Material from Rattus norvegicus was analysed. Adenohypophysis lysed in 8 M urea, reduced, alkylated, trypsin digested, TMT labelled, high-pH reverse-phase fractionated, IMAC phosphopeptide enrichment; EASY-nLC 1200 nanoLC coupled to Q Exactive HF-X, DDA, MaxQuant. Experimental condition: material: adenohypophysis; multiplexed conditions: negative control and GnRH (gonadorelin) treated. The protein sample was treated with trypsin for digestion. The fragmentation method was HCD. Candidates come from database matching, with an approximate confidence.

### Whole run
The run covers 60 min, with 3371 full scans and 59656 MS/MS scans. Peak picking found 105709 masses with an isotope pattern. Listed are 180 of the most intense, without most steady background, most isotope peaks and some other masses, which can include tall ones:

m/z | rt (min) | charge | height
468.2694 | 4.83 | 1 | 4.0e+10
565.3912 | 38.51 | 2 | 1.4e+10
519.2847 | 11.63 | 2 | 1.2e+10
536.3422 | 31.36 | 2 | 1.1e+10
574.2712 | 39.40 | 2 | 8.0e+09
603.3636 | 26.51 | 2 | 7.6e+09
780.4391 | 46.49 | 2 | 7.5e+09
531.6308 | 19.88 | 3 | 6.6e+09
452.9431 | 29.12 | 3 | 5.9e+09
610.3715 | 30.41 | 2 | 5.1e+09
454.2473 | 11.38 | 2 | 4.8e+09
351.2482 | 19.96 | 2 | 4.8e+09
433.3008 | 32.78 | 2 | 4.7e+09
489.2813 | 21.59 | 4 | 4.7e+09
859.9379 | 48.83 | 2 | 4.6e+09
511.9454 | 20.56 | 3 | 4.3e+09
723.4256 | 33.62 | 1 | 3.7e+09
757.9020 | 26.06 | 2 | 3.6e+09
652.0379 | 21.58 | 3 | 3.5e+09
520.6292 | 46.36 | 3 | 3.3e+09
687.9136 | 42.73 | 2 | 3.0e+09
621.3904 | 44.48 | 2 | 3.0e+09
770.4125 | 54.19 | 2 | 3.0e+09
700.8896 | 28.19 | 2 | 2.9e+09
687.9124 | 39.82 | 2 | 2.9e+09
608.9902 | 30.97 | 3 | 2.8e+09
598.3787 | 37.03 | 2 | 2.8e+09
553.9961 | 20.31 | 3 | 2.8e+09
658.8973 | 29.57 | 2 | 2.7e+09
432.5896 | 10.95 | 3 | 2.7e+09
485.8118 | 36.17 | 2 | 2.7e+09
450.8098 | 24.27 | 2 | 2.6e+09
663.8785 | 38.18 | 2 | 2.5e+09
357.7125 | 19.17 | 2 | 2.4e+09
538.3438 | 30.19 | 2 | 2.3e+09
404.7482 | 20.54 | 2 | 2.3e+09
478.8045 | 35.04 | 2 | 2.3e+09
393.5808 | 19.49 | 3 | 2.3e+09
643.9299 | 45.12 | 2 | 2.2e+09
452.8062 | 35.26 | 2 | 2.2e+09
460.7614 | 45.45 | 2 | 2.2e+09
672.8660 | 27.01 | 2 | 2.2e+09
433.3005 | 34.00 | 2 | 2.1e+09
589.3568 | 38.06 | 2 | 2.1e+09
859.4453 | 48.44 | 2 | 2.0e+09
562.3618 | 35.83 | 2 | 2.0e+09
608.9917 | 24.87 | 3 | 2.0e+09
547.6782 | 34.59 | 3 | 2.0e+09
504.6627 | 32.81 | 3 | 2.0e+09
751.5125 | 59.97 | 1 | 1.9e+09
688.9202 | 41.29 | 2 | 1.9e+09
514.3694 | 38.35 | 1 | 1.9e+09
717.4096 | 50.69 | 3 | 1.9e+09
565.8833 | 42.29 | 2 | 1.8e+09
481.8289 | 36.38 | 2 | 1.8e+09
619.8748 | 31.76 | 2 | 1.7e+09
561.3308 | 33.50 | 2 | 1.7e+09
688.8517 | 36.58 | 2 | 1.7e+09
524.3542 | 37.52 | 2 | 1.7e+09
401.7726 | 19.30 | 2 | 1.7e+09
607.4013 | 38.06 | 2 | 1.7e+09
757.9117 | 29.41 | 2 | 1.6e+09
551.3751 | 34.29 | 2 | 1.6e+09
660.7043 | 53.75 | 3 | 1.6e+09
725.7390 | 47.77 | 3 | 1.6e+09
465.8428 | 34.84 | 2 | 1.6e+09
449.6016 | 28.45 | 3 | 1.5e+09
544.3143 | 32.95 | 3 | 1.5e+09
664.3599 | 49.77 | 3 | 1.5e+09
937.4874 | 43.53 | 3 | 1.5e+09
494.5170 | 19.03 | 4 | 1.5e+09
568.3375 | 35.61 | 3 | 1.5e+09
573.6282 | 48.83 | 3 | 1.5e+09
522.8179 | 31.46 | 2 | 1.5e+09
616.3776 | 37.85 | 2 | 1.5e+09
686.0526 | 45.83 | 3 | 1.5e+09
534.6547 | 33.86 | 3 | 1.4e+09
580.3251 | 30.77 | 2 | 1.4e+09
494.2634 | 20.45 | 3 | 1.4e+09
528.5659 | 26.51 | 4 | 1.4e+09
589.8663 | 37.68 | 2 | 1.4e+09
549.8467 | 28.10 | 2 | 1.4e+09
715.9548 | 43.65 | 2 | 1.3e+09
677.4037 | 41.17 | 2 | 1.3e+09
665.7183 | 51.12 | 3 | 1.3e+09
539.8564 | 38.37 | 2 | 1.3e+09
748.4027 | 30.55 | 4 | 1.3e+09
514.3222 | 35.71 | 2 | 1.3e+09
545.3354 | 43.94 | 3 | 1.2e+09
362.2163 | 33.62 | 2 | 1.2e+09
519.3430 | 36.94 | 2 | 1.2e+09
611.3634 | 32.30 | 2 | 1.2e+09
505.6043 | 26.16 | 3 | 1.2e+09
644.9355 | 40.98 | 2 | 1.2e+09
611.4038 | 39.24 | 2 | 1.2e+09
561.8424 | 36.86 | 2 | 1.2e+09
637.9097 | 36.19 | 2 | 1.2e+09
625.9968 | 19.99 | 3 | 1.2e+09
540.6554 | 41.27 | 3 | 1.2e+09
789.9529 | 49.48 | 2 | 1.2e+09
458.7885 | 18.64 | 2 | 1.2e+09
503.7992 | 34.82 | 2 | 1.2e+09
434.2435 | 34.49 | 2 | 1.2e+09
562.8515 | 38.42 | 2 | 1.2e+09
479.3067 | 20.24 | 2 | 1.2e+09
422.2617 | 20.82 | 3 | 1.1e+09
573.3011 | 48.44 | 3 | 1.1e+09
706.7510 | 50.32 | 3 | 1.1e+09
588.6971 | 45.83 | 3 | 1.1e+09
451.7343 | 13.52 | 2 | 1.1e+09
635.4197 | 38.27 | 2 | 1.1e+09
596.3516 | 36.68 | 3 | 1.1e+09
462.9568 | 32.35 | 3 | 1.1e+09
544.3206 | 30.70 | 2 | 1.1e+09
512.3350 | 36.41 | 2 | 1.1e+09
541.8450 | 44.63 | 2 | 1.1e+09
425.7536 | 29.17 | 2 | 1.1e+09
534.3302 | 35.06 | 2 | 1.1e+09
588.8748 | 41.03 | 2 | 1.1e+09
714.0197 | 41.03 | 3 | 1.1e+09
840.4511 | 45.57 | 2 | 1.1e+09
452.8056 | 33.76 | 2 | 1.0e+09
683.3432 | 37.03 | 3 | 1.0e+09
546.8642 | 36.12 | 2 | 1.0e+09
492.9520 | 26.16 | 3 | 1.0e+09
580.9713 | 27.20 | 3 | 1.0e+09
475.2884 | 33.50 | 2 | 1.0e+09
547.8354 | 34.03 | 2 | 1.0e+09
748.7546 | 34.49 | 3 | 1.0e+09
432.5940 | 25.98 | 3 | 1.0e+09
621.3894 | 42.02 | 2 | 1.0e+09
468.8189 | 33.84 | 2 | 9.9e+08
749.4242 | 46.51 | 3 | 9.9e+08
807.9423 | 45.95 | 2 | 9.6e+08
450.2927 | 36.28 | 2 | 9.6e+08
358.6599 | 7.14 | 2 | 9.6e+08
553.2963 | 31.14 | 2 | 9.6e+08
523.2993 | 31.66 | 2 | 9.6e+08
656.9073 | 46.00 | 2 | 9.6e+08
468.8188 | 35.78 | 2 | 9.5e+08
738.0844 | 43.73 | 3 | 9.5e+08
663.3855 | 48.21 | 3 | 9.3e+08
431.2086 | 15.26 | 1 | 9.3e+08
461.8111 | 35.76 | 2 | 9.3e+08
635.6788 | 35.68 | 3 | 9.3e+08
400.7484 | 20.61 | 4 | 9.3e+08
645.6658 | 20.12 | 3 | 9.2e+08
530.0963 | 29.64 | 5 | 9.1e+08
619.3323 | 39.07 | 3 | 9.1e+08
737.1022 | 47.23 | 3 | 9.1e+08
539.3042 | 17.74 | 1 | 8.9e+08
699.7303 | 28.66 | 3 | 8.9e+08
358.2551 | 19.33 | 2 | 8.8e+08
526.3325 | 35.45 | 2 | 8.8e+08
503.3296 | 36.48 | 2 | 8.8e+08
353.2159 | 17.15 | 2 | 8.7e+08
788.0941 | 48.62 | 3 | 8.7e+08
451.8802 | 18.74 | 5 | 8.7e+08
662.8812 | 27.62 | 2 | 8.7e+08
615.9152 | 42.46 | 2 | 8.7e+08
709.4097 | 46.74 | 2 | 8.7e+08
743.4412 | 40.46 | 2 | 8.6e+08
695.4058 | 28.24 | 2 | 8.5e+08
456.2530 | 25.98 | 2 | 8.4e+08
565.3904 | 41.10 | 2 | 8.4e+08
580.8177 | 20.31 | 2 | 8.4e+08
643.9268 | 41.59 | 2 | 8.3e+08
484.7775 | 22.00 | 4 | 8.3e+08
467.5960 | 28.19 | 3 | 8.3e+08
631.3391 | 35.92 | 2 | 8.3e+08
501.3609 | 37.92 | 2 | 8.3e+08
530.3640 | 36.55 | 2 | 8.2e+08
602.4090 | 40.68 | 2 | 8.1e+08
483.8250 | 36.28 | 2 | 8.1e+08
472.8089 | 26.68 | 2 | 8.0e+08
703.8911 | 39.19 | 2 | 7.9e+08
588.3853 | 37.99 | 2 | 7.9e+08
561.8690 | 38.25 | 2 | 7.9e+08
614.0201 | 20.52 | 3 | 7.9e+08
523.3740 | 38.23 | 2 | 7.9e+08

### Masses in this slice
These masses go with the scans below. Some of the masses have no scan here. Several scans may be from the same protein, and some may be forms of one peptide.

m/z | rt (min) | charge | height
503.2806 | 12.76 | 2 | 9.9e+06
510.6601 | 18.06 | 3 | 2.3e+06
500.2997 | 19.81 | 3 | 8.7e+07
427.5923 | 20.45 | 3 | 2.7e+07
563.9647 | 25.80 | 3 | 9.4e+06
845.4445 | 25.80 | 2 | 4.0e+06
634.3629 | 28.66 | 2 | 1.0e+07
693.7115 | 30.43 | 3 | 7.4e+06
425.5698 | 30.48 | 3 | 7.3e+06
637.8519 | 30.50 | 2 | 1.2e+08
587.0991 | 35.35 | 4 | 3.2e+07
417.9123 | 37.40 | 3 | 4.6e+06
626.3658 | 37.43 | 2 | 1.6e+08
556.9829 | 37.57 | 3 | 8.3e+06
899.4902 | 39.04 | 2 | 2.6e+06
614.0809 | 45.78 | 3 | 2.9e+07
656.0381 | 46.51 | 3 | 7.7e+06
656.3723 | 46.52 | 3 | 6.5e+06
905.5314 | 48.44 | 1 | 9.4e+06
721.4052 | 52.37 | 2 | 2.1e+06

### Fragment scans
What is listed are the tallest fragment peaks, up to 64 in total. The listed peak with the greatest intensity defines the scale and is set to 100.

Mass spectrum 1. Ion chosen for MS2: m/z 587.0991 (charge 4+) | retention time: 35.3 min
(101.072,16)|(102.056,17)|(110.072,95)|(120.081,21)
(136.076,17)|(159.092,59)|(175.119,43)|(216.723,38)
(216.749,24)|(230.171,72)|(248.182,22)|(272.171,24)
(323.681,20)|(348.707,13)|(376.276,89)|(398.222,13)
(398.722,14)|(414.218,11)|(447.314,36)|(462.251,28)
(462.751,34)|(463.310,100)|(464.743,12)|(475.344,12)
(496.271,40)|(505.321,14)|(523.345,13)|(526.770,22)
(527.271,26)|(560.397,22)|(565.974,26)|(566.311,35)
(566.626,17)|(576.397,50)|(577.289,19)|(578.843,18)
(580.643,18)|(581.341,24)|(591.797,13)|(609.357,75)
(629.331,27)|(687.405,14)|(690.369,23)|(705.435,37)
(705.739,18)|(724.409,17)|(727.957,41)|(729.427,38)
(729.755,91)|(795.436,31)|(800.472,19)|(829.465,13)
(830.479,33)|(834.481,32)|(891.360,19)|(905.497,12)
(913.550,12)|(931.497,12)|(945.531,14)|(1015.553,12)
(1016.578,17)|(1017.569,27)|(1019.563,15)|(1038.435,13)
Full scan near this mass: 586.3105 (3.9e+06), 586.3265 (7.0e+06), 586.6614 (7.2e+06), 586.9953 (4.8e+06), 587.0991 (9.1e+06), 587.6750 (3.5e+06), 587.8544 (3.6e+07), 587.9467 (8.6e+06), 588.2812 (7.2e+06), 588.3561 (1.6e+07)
Call: [TMT6plex]-MERPFPGIK[TMT6plex]PEEVK[TMT6plex] via the M+1 peak
Confidence in the match: 70%
Runners-up: none found
Ions assigned: 102.056: Imm-E; 120.081: Imm-F; 230.171: tag ion; 323.681: b3²⁺; 376.276: y1; 475.344: y2; 629.331: b3-NH3; 727.957: y9²⁺; 830.479: y5

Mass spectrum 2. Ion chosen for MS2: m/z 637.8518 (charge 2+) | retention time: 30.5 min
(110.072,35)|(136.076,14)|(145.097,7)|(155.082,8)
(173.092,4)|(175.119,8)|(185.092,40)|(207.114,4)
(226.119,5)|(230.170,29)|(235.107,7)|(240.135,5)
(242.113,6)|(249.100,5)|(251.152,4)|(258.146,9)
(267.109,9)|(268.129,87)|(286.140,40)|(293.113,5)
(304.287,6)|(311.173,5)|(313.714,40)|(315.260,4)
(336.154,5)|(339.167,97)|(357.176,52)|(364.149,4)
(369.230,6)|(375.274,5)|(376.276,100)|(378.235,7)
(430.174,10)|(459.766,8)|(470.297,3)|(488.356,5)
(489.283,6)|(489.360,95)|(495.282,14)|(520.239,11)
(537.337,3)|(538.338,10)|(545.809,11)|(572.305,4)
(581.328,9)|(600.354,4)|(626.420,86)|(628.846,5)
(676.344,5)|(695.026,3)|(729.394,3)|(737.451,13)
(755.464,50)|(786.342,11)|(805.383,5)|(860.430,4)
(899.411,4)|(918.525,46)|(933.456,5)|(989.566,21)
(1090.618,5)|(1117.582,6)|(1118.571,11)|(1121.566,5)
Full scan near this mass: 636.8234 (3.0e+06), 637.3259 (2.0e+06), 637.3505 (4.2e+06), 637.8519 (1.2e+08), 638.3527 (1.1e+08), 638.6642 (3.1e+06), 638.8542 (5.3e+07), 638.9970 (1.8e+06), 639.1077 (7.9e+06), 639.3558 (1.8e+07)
Call: [Acetyl]-AATAYEHLK[TMT6plex]
Confidence in the match: 99%
Runners-up: none found
Ions assigned: 110.072: Imm-H; 136.076: Imm-Y; 145.097: int. AT-CO; 155.082: int. AT-H2O; 173.092: int. AT; 185.092: b2; 207.114: int. AY-CO; 230.170: tag ion; 235.107: int. AY; 249.100: int. EH-H2O; 251.152: int. HL; 258.146: a3; 267.109: int. EH; 268.129: b3-H2O; 286.140: b3; 293.113: int. YE; 336.154: int. TAY; 339.167: b4-H2O; 357.176: b4; 364.149: int. AYE; 369.230: y4-H2O²⁺; 376.276: y1; 378.235: y4²⁺; 430.174: int. YEH; 459.766: y5²⁺; 489.360: y2; 495.282: y6²⁺; 520.239: b5; 545.809: y7²⁺; 581.328: y8²⁺; 626.420: y3; 628.846: p-H2O²⁺; 737.451: y4-H2O; 755.464: y4; 786.342: b7; 918.525: y5; 989.566: y6; 1090.618: y7

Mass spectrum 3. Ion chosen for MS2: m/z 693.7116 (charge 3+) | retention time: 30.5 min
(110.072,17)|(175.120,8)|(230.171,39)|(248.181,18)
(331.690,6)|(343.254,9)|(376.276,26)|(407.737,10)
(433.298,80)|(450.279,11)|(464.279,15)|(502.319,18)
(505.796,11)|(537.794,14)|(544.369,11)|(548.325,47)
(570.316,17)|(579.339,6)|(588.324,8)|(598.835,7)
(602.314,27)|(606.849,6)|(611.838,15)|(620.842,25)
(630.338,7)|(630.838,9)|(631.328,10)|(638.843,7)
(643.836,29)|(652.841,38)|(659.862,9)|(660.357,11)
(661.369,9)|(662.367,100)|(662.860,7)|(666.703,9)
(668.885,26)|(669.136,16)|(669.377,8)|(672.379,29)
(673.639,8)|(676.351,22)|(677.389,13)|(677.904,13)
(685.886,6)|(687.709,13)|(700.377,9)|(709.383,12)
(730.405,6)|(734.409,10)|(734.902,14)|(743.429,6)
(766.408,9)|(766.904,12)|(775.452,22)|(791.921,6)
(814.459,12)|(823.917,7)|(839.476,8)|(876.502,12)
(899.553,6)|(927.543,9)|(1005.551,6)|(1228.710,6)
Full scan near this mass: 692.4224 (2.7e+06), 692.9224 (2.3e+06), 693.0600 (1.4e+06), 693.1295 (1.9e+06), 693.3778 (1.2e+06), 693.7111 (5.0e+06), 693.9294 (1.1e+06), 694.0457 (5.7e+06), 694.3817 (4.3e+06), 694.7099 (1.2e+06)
Call: [TMT6plex]-RDEIAIM[Oxidation]ETINN[Deamidated]GK[TMT6plex]
Confidence in the match: 99%
Runners-up: none found
Ions assigned: 230.171: tag ion; 331.690: y4²⁺; 376.276: y1; 407.737: b5²⁺; 433.298: y2; 464.279: b6²⁺; 537.794: b7²⁺; 548.325: y3; 602.314: b8²⁺; 630.338: b3; 643.836: b9-H2O²⁺; 652.841: b9²⁺; 662.367: y4; 672.379: p-CH4SO³⁺; 687.709: p-H2O³⁺; 700.377: b10-H2O²⁺; 709.383: b10²⁺; 743.429: b4; 766.408: b11²⁺; 766.904: b11²⁺ iso1; 775.452: y5; 814.459: b5; 823.917: b12²⁺; 876.502: y6; 899.553: a6; 927.543: b6; 1005.551: y7

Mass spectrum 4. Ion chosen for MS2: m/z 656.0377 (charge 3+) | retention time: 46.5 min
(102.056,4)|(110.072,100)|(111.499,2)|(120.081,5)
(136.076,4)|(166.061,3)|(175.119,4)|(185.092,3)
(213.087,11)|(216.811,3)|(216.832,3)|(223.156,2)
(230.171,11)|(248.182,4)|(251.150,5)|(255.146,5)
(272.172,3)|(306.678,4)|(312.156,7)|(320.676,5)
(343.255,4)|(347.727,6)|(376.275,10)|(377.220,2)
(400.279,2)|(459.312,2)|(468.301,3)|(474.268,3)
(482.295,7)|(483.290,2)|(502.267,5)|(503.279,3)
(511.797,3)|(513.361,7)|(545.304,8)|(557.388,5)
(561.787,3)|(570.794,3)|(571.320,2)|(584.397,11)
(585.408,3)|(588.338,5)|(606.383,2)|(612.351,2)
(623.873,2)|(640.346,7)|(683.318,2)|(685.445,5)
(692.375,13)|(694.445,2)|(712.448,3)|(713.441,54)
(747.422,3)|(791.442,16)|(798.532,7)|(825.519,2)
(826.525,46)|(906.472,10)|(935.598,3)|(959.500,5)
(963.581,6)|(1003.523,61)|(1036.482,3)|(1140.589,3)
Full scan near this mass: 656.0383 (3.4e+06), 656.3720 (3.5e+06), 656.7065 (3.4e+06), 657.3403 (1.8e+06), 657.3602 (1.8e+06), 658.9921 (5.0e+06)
Call: [TMT6plex]-IGLAELHPDVFATTPR
Confidence in the match: 99%
Runners-up: none found
Ions assigned: 102.056: Imm-E; 110.072: Imm-H; 120.081: Imm-F; 175.119: y1; 185.092: int. PD-CO; 213.087: int. PD; 223.156: int. LH-CO; 230.171: tag ion; 251.150: int. LH; 255.146: y2-NH3; 272.172: y2; 312.156: int. PDV; 343.255: b1; 400.279: b2; 474.268: y4; 482.295: b7²⁺; 502.267: y9²⁺; 513.361: b3; 545.304: y5; 561.787: y10-H2O²⁺; 570.794: y10²⁺; 584.397: b4; 588.338: b9²⁺; 685.445: a5; 692.375: y6; 713.441: b5; 791.442: y7; 798.532: a6; 826.525: b6; 906.472: y8; 963.581: b7; 1003.523: y9; 1140.589: y10

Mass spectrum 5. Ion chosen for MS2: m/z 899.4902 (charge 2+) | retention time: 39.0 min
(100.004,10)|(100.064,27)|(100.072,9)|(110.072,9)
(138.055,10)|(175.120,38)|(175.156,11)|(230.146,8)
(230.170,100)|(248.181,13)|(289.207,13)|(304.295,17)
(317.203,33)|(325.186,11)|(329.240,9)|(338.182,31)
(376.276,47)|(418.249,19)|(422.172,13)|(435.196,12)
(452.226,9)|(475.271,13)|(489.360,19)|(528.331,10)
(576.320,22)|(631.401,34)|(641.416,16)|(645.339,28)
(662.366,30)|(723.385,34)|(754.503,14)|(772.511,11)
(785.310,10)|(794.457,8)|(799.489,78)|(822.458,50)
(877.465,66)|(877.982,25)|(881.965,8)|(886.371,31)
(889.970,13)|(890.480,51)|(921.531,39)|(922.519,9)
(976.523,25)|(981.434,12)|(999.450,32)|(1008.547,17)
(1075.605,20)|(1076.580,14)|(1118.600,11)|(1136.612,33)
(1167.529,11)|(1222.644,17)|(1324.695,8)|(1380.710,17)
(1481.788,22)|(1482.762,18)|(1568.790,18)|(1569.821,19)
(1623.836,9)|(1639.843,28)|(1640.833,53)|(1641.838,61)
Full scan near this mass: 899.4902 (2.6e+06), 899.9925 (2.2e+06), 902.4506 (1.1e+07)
Call: [TMT6plex]-STGTFVVSQPLNYR
Confidence in the match: 99%
Runners-up: none found
Ions assigned: 175.120: y1; 230.170: tag ion; 289.207: a1; 317.203: b1; 325.186: int. PLN; 338.182: y2; 418.249: b2; 435.196: y3-NH3; 452.226: y3; 475.271: b3; 576.320: b4; 645.339: y5-NH3; 662.366: y5; 723.385: b5; 794.457: a6; 822.458: b6; 877.465: y7; 890.480: p-H2O²⁺; 921.531: b7; 976.523: y8; 1008.547: b8; 1075.605: y9; 1118.600: b9-H2O; 1136.612: b9; 1222.644: y10; 1380.710: y12; 1481.788: y13; 1623.836: b13

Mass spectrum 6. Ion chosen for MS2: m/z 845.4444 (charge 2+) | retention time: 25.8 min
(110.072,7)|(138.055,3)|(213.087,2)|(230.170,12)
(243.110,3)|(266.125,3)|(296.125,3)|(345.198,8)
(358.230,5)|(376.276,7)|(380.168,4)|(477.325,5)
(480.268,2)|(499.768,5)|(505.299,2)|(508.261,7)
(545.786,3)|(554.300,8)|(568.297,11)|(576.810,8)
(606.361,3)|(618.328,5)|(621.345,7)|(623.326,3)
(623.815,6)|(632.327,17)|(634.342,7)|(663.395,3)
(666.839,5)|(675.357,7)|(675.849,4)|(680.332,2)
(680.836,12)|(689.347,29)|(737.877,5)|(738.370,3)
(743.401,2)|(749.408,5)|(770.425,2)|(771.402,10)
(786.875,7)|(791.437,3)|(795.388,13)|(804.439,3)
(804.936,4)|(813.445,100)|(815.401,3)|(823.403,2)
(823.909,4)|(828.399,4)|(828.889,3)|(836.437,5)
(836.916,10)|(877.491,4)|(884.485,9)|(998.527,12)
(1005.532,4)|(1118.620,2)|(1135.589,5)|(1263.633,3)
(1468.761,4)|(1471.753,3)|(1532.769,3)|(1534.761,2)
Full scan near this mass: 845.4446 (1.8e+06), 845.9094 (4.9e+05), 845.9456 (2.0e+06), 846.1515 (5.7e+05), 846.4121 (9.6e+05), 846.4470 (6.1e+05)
Call: [TMT6plex]-DYIQSTM[Oxidation]ETK[TMT6plex]
Confidence in the match: 90%
Runners-up: none found
Ions assigned: 230.170: tag ion; 345.198: b1; 376.276: y1; 477.325: y2; 480.268: a2; 508.261: b2; 606.361: y3; 621.345: b3; 749.408: b4; 813.445: p-CH4SO²⁺; 836.437: b5; 1118.620: y8-CH4SO

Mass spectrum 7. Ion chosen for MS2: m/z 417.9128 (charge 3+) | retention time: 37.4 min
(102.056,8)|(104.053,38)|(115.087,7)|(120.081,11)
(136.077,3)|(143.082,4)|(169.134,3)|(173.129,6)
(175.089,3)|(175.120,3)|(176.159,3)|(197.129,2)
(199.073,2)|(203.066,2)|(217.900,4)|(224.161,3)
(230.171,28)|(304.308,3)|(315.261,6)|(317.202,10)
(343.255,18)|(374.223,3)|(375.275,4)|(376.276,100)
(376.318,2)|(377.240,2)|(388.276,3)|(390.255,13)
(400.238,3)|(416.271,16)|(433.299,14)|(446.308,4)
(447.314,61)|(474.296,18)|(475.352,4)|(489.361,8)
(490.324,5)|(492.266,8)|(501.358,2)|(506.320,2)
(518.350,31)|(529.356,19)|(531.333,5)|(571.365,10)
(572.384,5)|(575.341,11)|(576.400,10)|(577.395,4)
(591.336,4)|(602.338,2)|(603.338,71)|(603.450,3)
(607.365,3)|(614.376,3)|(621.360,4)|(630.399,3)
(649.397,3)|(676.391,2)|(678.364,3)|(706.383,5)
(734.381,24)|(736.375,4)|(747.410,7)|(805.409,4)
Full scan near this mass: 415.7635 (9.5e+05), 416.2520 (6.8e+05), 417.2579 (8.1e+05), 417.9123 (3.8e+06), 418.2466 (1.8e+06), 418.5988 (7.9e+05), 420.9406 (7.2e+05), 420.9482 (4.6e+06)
Call: [TMT6plex]-IMEMAAK[TMT6plex]
Confidence in the match: 99%
Runners-up: none found
Ions assigned: 102.056: Imm-E; 104.053: Imm-M; 115.087: int. AA-CO; 143.082: int. AA; 224.161: y2²⁺; 230.171: tag ion; 315.261: a1; 343.255: b1; 376.276: y1; 447.314: y2; 474.296: b2; 518.350: y3; 575.341: a3; 603.338: b3; 649.397: y4; 706.383: a4; 734.381: b4; 805.409: b5

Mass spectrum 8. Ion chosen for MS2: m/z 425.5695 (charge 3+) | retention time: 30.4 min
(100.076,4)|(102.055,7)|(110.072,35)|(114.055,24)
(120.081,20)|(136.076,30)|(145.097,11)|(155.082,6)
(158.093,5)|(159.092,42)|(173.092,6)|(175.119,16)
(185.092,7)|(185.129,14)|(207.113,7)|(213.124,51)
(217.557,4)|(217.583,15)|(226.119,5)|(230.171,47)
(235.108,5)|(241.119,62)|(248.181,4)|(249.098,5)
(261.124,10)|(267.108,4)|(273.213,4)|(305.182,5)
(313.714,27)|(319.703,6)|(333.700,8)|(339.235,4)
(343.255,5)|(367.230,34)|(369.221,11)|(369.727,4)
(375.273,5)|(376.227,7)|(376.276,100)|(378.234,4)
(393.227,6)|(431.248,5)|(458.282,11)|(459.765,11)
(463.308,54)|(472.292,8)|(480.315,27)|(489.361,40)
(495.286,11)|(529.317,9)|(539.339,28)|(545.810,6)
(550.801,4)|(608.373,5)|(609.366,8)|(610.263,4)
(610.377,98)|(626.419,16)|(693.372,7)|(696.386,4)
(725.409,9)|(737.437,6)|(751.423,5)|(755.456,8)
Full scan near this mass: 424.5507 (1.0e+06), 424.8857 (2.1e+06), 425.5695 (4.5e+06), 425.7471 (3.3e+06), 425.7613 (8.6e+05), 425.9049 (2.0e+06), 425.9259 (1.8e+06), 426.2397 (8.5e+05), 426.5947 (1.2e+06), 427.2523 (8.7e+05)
Same neutral mass as scan 2, at another charge and at about the same time. Shared peaks include that scan's y1, y2, y3, y4, y4²⁺, y5²⁺, y6²⁺ and y7²⁺.
Call: [Acetyl]-AATAYEHLK[TMT6plex]
Confidence in the match: 99%
Runners-up: none found
Ions assigned: 102.055: Imm-E; 110.072: Imm-H; 114.055: b1; 136.076: Imm-Y; 185.092: b2; 230.171: tag ion; 313.714: y3²⁺; 369.727: y4-NH3²⁺; 376.276: y1; 378.234: y4²⁺; 459.765: y5²⁺; 489.361: y2; 495.286: y6²⁺; 545.810: y7²⁺; 626.419: y3; 755.456: y4

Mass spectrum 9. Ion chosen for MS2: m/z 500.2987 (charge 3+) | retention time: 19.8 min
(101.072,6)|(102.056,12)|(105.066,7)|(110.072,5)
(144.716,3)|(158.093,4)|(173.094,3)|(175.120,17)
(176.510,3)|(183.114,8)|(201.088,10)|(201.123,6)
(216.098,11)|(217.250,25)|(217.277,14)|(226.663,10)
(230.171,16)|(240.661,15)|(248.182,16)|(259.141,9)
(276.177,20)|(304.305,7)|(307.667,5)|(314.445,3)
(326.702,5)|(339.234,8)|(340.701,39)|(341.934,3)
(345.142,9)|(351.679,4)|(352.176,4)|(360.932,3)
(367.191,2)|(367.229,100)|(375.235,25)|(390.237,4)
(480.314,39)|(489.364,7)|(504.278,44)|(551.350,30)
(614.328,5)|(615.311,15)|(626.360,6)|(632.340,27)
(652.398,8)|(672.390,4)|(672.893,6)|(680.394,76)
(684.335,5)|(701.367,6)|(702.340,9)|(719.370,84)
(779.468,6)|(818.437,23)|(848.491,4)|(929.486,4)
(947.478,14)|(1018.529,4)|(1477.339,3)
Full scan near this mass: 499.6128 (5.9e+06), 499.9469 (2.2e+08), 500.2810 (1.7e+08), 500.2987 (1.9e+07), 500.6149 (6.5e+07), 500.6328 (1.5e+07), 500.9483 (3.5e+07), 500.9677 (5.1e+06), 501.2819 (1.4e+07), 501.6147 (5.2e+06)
Call: unassigned

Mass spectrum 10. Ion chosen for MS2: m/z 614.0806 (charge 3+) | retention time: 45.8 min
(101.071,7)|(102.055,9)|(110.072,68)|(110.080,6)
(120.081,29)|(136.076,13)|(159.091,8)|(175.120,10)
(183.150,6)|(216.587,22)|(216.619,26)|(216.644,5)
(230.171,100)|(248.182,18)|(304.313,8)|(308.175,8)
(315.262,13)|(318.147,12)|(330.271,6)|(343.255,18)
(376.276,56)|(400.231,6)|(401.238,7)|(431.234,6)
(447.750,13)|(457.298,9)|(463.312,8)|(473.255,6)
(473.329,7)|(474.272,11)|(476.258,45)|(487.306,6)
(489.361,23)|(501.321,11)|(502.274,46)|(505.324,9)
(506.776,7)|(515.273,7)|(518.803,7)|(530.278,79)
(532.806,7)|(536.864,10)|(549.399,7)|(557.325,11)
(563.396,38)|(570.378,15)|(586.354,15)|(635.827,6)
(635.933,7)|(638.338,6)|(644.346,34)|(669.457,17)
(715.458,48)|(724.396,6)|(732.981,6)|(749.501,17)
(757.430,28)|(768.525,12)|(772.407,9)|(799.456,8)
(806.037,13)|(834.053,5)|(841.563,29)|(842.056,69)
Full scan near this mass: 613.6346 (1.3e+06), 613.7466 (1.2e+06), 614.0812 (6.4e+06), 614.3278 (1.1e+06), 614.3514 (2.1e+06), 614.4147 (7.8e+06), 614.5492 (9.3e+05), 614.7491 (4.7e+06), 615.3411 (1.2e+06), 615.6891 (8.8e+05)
Call: [TMT6plex]-LNLVVK[TMT6plex]PLEK[TMT6plex]
Confidence in the match: 99%
Runners-up: none found
Ions assigned: 102.055: Imm-E; 230.171: tag ion; 315.262: a1; 343.255: b1; 376.276: y1; 457.298: b2; 487.306: y2-H2O; 505.324: y2; 536.864: y5²⁺; 563.396: b6²⁺; 570.378: b3; 635.933: y7²⁺; 669.457: b4; 715.458: y4; 732.981: b9²⁺; 749.501: y9²⁺; 768.525: b5

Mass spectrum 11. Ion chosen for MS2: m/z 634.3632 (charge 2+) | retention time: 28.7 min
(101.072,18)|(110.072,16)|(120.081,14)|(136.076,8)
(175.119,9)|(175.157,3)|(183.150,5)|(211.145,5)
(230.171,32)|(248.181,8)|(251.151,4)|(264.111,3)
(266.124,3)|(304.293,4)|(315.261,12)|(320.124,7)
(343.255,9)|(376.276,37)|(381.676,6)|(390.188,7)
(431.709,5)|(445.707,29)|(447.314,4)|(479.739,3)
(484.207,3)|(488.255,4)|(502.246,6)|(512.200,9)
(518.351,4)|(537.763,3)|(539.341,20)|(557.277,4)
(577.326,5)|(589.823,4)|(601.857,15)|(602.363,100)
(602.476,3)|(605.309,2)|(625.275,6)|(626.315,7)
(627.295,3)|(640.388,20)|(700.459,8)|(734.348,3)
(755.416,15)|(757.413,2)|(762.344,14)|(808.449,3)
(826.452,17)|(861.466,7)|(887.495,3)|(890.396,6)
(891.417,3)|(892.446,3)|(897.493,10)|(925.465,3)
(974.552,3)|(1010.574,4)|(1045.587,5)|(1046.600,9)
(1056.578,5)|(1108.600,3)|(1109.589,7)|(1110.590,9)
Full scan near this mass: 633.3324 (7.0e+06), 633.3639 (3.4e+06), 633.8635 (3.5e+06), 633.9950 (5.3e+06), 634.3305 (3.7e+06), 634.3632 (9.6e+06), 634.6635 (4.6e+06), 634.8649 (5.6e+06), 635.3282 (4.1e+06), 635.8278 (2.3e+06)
Call: [TMT6plex]-IMEM[Oxidation]AAK[TMT6plex]
Confidence in the match: 45%
Runners-up: [TMT6plex]-IM[Oxidation]EMAAK[TMT6plex] (confidence 45%)
These differ only in where the modification sits.
Ions assigned, taking the likeliest candidate: 230.171: tag ion; 315.261: a1; 343.255: b1; 376.276: y1; 447.314: y2; 518.351: y3; 602.363: p-CH4SO²⁺; 757.413: b5-CH4SO; 861.466: y6-CH4SO; 892.446: b6; 925.465: y6

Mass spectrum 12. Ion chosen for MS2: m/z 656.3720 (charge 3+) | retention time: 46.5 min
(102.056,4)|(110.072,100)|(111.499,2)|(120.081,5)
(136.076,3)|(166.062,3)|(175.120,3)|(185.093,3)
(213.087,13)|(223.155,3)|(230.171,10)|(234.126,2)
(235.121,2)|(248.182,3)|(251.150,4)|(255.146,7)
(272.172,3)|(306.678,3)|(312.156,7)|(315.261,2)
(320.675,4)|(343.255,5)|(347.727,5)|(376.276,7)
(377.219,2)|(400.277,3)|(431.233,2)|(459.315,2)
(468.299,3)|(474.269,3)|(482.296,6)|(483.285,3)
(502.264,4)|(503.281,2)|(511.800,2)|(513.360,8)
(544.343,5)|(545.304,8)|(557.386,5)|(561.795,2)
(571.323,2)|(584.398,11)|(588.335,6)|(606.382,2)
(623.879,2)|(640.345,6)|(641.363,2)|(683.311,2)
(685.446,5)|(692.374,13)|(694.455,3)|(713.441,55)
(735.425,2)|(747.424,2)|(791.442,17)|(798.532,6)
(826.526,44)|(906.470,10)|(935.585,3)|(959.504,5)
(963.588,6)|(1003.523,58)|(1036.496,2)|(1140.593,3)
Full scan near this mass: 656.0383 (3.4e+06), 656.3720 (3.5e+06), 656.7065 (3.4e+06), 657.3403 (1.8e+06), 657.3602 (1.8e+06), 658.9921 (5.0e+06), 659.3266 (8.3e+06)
Call: [TMT6plex]-IGLAELHPDVFATTPR via the M+1 peak
Confidence in the match: 99%
Runners-up: none found
Ions assigned: 102.056: Imm-E; 110.072: Imm-H; 120.081: Imm-F; 175.120: y1; 185.093: int. PD-CO; 213.087: int. PD; 223.155: int. LH-CO; 230.171: tag ion; 235.121: int. HP; 251.150: int. LH; 255.146: y2-NH3; 272.172: y2; 312.156: int. PDV; 315.261: a1; 343.255: b1; 400.277: b2; 474.269: y4; 482.296: b7²⁺; 502.264: y9²⁺; 513.360: b3; 545.304: y5; 561.795: y10-H2O²⁺; 584.398: b4; 588.335: b9²⁺; 685.446: a5; 692.374: y6; 713.441: b5; 791.442: y7; 798.532: a6; 826.526: b6; 906.470: y8; 935.585: a7; 963.588: b7; 1003.523: y9

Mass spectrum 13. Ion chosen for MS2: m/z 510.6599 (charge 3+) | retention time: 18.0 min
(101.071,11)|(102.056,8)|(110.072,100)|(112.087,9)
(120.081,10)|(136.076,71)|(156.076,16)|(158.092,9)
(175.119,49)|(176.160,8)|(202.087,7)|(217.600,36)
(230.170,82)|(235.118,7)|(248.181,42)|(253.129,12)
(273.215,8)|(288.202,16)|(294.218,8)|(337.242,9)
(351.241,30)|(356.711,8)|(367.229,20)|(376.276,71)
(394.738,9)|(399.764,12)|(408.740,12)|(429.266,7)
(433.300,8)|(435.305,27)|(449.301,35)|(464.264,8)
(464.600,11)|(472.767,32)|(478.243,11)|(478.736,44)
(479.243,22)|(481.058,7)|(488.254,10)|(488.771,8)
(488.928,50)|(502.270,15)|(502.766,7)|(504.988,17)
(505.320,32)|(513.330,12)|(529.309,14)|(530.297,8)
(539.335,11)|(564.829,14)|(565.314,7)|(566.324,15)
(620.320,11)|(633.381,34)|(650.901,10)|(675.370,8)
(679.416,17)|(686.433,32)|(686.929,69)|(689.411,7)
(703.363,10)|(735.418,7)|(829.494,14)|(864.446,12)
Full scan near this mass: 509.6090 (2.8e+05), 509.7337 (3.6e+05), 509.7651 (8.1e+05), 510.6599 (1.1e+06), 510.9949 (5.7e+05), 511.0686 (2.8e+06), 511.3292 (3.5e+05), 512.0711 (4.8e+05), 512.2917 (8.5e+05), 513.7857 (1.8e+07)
Call: [TMT6plex]-K[TMT6plex]NPVQEK[TMT6plex]
Confidence in the match: 99%
Runners-up: none found
Ions assigned: 101.071: Imm-Q; 102.056: Imm-E; 230.170: tag ion; 294.218: b1²⁺; 351.241: b2²⁺; 376.276: y1; 399.764: b3²⁺; 449.301: b4²⁺; 504.988: p-NH3³⁺; 505.320: y2; 513.330: b5²⁺; 633.381: y3; 829.494: y5

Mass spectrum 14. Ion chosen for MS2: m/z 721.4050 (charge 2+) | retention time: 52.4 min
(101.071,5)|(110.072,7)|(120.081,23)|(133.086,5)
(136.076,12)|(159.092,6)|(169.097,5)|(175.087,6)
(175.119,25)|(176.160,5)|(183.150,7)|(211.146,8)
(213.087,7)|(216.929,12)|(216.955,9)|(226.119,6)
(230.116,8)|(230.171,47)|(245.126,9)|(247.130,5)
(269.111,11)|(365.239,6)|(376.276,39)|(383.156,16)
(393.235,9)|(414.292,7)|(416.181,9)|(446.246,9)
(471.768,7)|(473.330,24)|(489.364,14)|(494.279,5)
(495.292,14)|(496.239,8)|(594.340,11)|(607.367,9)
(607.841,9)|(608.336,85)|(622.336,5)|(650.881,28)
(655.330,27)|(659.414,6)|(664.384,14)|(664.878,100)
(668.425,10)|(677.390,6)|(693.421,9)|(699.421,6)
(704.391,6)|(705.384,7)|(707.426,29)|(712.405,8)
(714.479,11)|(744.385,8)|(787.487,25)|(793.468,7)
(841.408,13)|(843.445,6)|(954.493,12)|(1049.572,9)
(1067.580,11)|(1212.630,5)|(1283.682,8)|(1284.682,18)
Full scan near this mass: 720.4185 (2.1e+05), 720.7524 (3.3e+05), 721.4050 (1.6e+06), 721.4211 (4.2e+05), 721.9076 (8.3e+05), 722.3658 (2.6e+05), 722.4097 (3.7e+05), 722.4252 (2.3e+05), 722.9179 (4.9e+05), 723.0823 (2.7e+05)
Call: [TMT6plex]-YFDWILISR
Confidence in the match: 99%
Runners-up: none found
Ions assigned: 120.081: Imm-F; 136.076: Imm-Y; 159.092: Imm-W; 175.119: y1; 230.171: tag ion; 245.126: y2-NH3; 365.239: a1; 393.235: b1; 655.330: b3; 712.405: p-H2O²⁺; 787.487: y6; 841.408: b4; 954.493: b5; 1049.572: y8; 1067.580: b6

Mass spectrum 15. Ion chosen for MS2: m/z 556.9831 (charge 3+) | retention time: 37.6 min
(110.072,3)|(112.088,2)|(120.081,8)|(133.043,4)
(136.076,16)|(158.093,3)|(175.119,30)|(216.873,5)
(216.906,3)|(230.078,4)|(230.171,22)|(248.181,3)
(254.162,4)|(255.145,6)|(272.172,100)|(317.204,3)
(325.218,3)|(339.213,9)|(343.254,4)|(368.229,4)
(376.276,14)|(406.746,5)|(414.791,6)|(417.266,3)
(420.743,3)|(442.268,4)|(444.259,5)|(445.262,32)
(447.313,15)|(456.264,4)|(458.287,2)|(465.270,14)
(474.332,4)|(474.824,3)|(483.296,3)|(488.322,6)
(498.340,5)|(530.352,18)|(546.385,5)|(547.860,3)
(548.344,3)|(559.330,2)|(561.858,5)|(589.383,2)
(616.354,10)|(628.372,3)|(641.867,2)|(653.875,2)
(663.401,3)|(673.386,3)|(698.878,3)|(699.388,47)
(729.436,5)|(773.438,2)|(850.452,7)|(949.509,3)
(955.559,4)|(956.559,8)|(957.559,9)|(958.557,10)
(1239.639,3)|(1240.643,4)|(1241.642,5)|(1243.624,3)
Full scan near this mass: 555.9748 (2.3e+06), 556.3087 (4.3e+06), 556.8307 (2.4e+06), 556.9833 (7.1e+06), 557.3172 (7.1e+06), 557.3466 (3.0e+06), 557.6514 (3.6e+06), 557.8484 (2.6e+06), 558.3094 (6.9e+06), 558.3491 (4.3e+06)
Call: [TMT6plex]-K[TMT6plex]LQFFC[Carbamidomethyl]DPR
Confidence in the match: 99%
Runners-up: none found
Ions assigned: 112.088: Imm-R-NH3; 120.081: Imm-F; 133.043: Imm-C(cam); 158.093: y1-NH3; 175.119: y1; 230.171: tag ion; 254.162: y2-H2O; 255.145: y2-NH3; 272.172: y2; 414.791: b3²⁺; 488.322: b4²⁺; 561.858: b5²⁺; 641.867: b6²⁺; 699.388: b7²⁺

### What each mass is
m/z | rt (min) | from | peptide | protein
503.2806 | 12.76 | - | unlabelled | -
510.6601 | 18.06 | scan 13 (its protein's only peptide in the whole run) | [TMT6plex]-K[TMT6plex]NPVQEK[TMT6plex] | Ascc1 (rests on one peptide)
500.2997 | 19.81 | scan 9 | unlabelled | -
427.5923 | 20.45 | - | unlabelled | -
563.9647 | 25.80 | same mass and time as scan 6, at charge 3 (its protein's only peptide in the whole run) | [TMT6plex]-DYIQSTM[Oxidation]ETK[TMT6plex] | Tp53rka (rests on one peptide)
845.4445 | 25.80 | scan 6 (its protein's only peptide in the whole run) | [TMT6plex]-DYIQSTM[Oxidation]ETK[TMT6plex] | Tp53rka (rests on one peptide)
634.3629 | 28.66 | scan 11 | [TMT6plex]-IMEM[Oxidation]AAK[TMT6plex] (site uncertain) | Aldh9a1
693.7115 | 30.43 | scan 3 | [TMT6plex]-RDEIAIM[Oxidation]ETINN[Deamidated]GK[TMT6plex] | Aldh9a1
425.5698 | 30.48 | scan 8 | [Acetyl]-AATAYEHLK[TMT6plex] | Sacm1l
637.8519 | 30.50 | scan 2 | [Acetyl]-AATAYEHLK[TMT6plex] | Sacm1l
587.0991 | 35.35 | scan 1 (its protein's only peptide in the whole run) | [TMT6plex]-MERPFPGIK[TMT6plex]PEEVK[TMT6plex] via the M+1 peak (uncertain) | Isyna1, if the peptide is right (rests on one peptide)
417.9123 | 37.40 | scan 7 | [TMT6plex]-IMEMAAK[TMT6plex] | Aldh9a1
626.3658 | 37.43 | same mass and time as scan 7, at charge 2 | [TMT6plex]-IMEMAAK[TMT6plex] | Aldh9a1
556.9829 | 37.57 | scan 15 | [TMT6plex]-K[TMT6plex]LQFFC[Carbamidomethyl]DPR | Agk
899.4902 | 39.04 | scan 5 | [TMT6plex]-STGTFVVSQPLNYR | Aldh9a1
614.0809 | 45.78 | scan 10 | [TMT6plex]-LNLVVK[TMT6plex]PLEK[TMT6plex] | Ubl4a
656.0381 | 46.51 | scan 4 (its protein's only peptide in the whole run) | [TMT6plex]-IGLAELHPDVFATTPR | Mrpl4 (rests on one peptide)
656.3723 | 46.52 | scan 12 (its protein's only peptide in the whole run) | [TMT6plex]-IGLAELHPDVFATTPR via the M+1 peak | Mrpl4 (rests on one peptide)
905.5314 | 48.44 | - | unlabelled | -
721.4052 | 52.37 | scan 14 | [TMT6plex]-YFDWILISR | Sacm1l

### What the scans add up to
- Scans 2, 8 and 14: 2 peptides of Phosphatidylinositol-3-phosphatase SAC1 (Sacm1l, Q9ES21). These scans cover residues 2-10 and 205-213 of its 587 residues.
- Scans 3, 5, 7 and 11: 3 peptides of 4-trimethylaminobutyraldehyde dehydrogenase (Aldh9a1, Q9JLJ3). These scans cover residues 2-15, 88-101 and 240-246 of its 494 residues.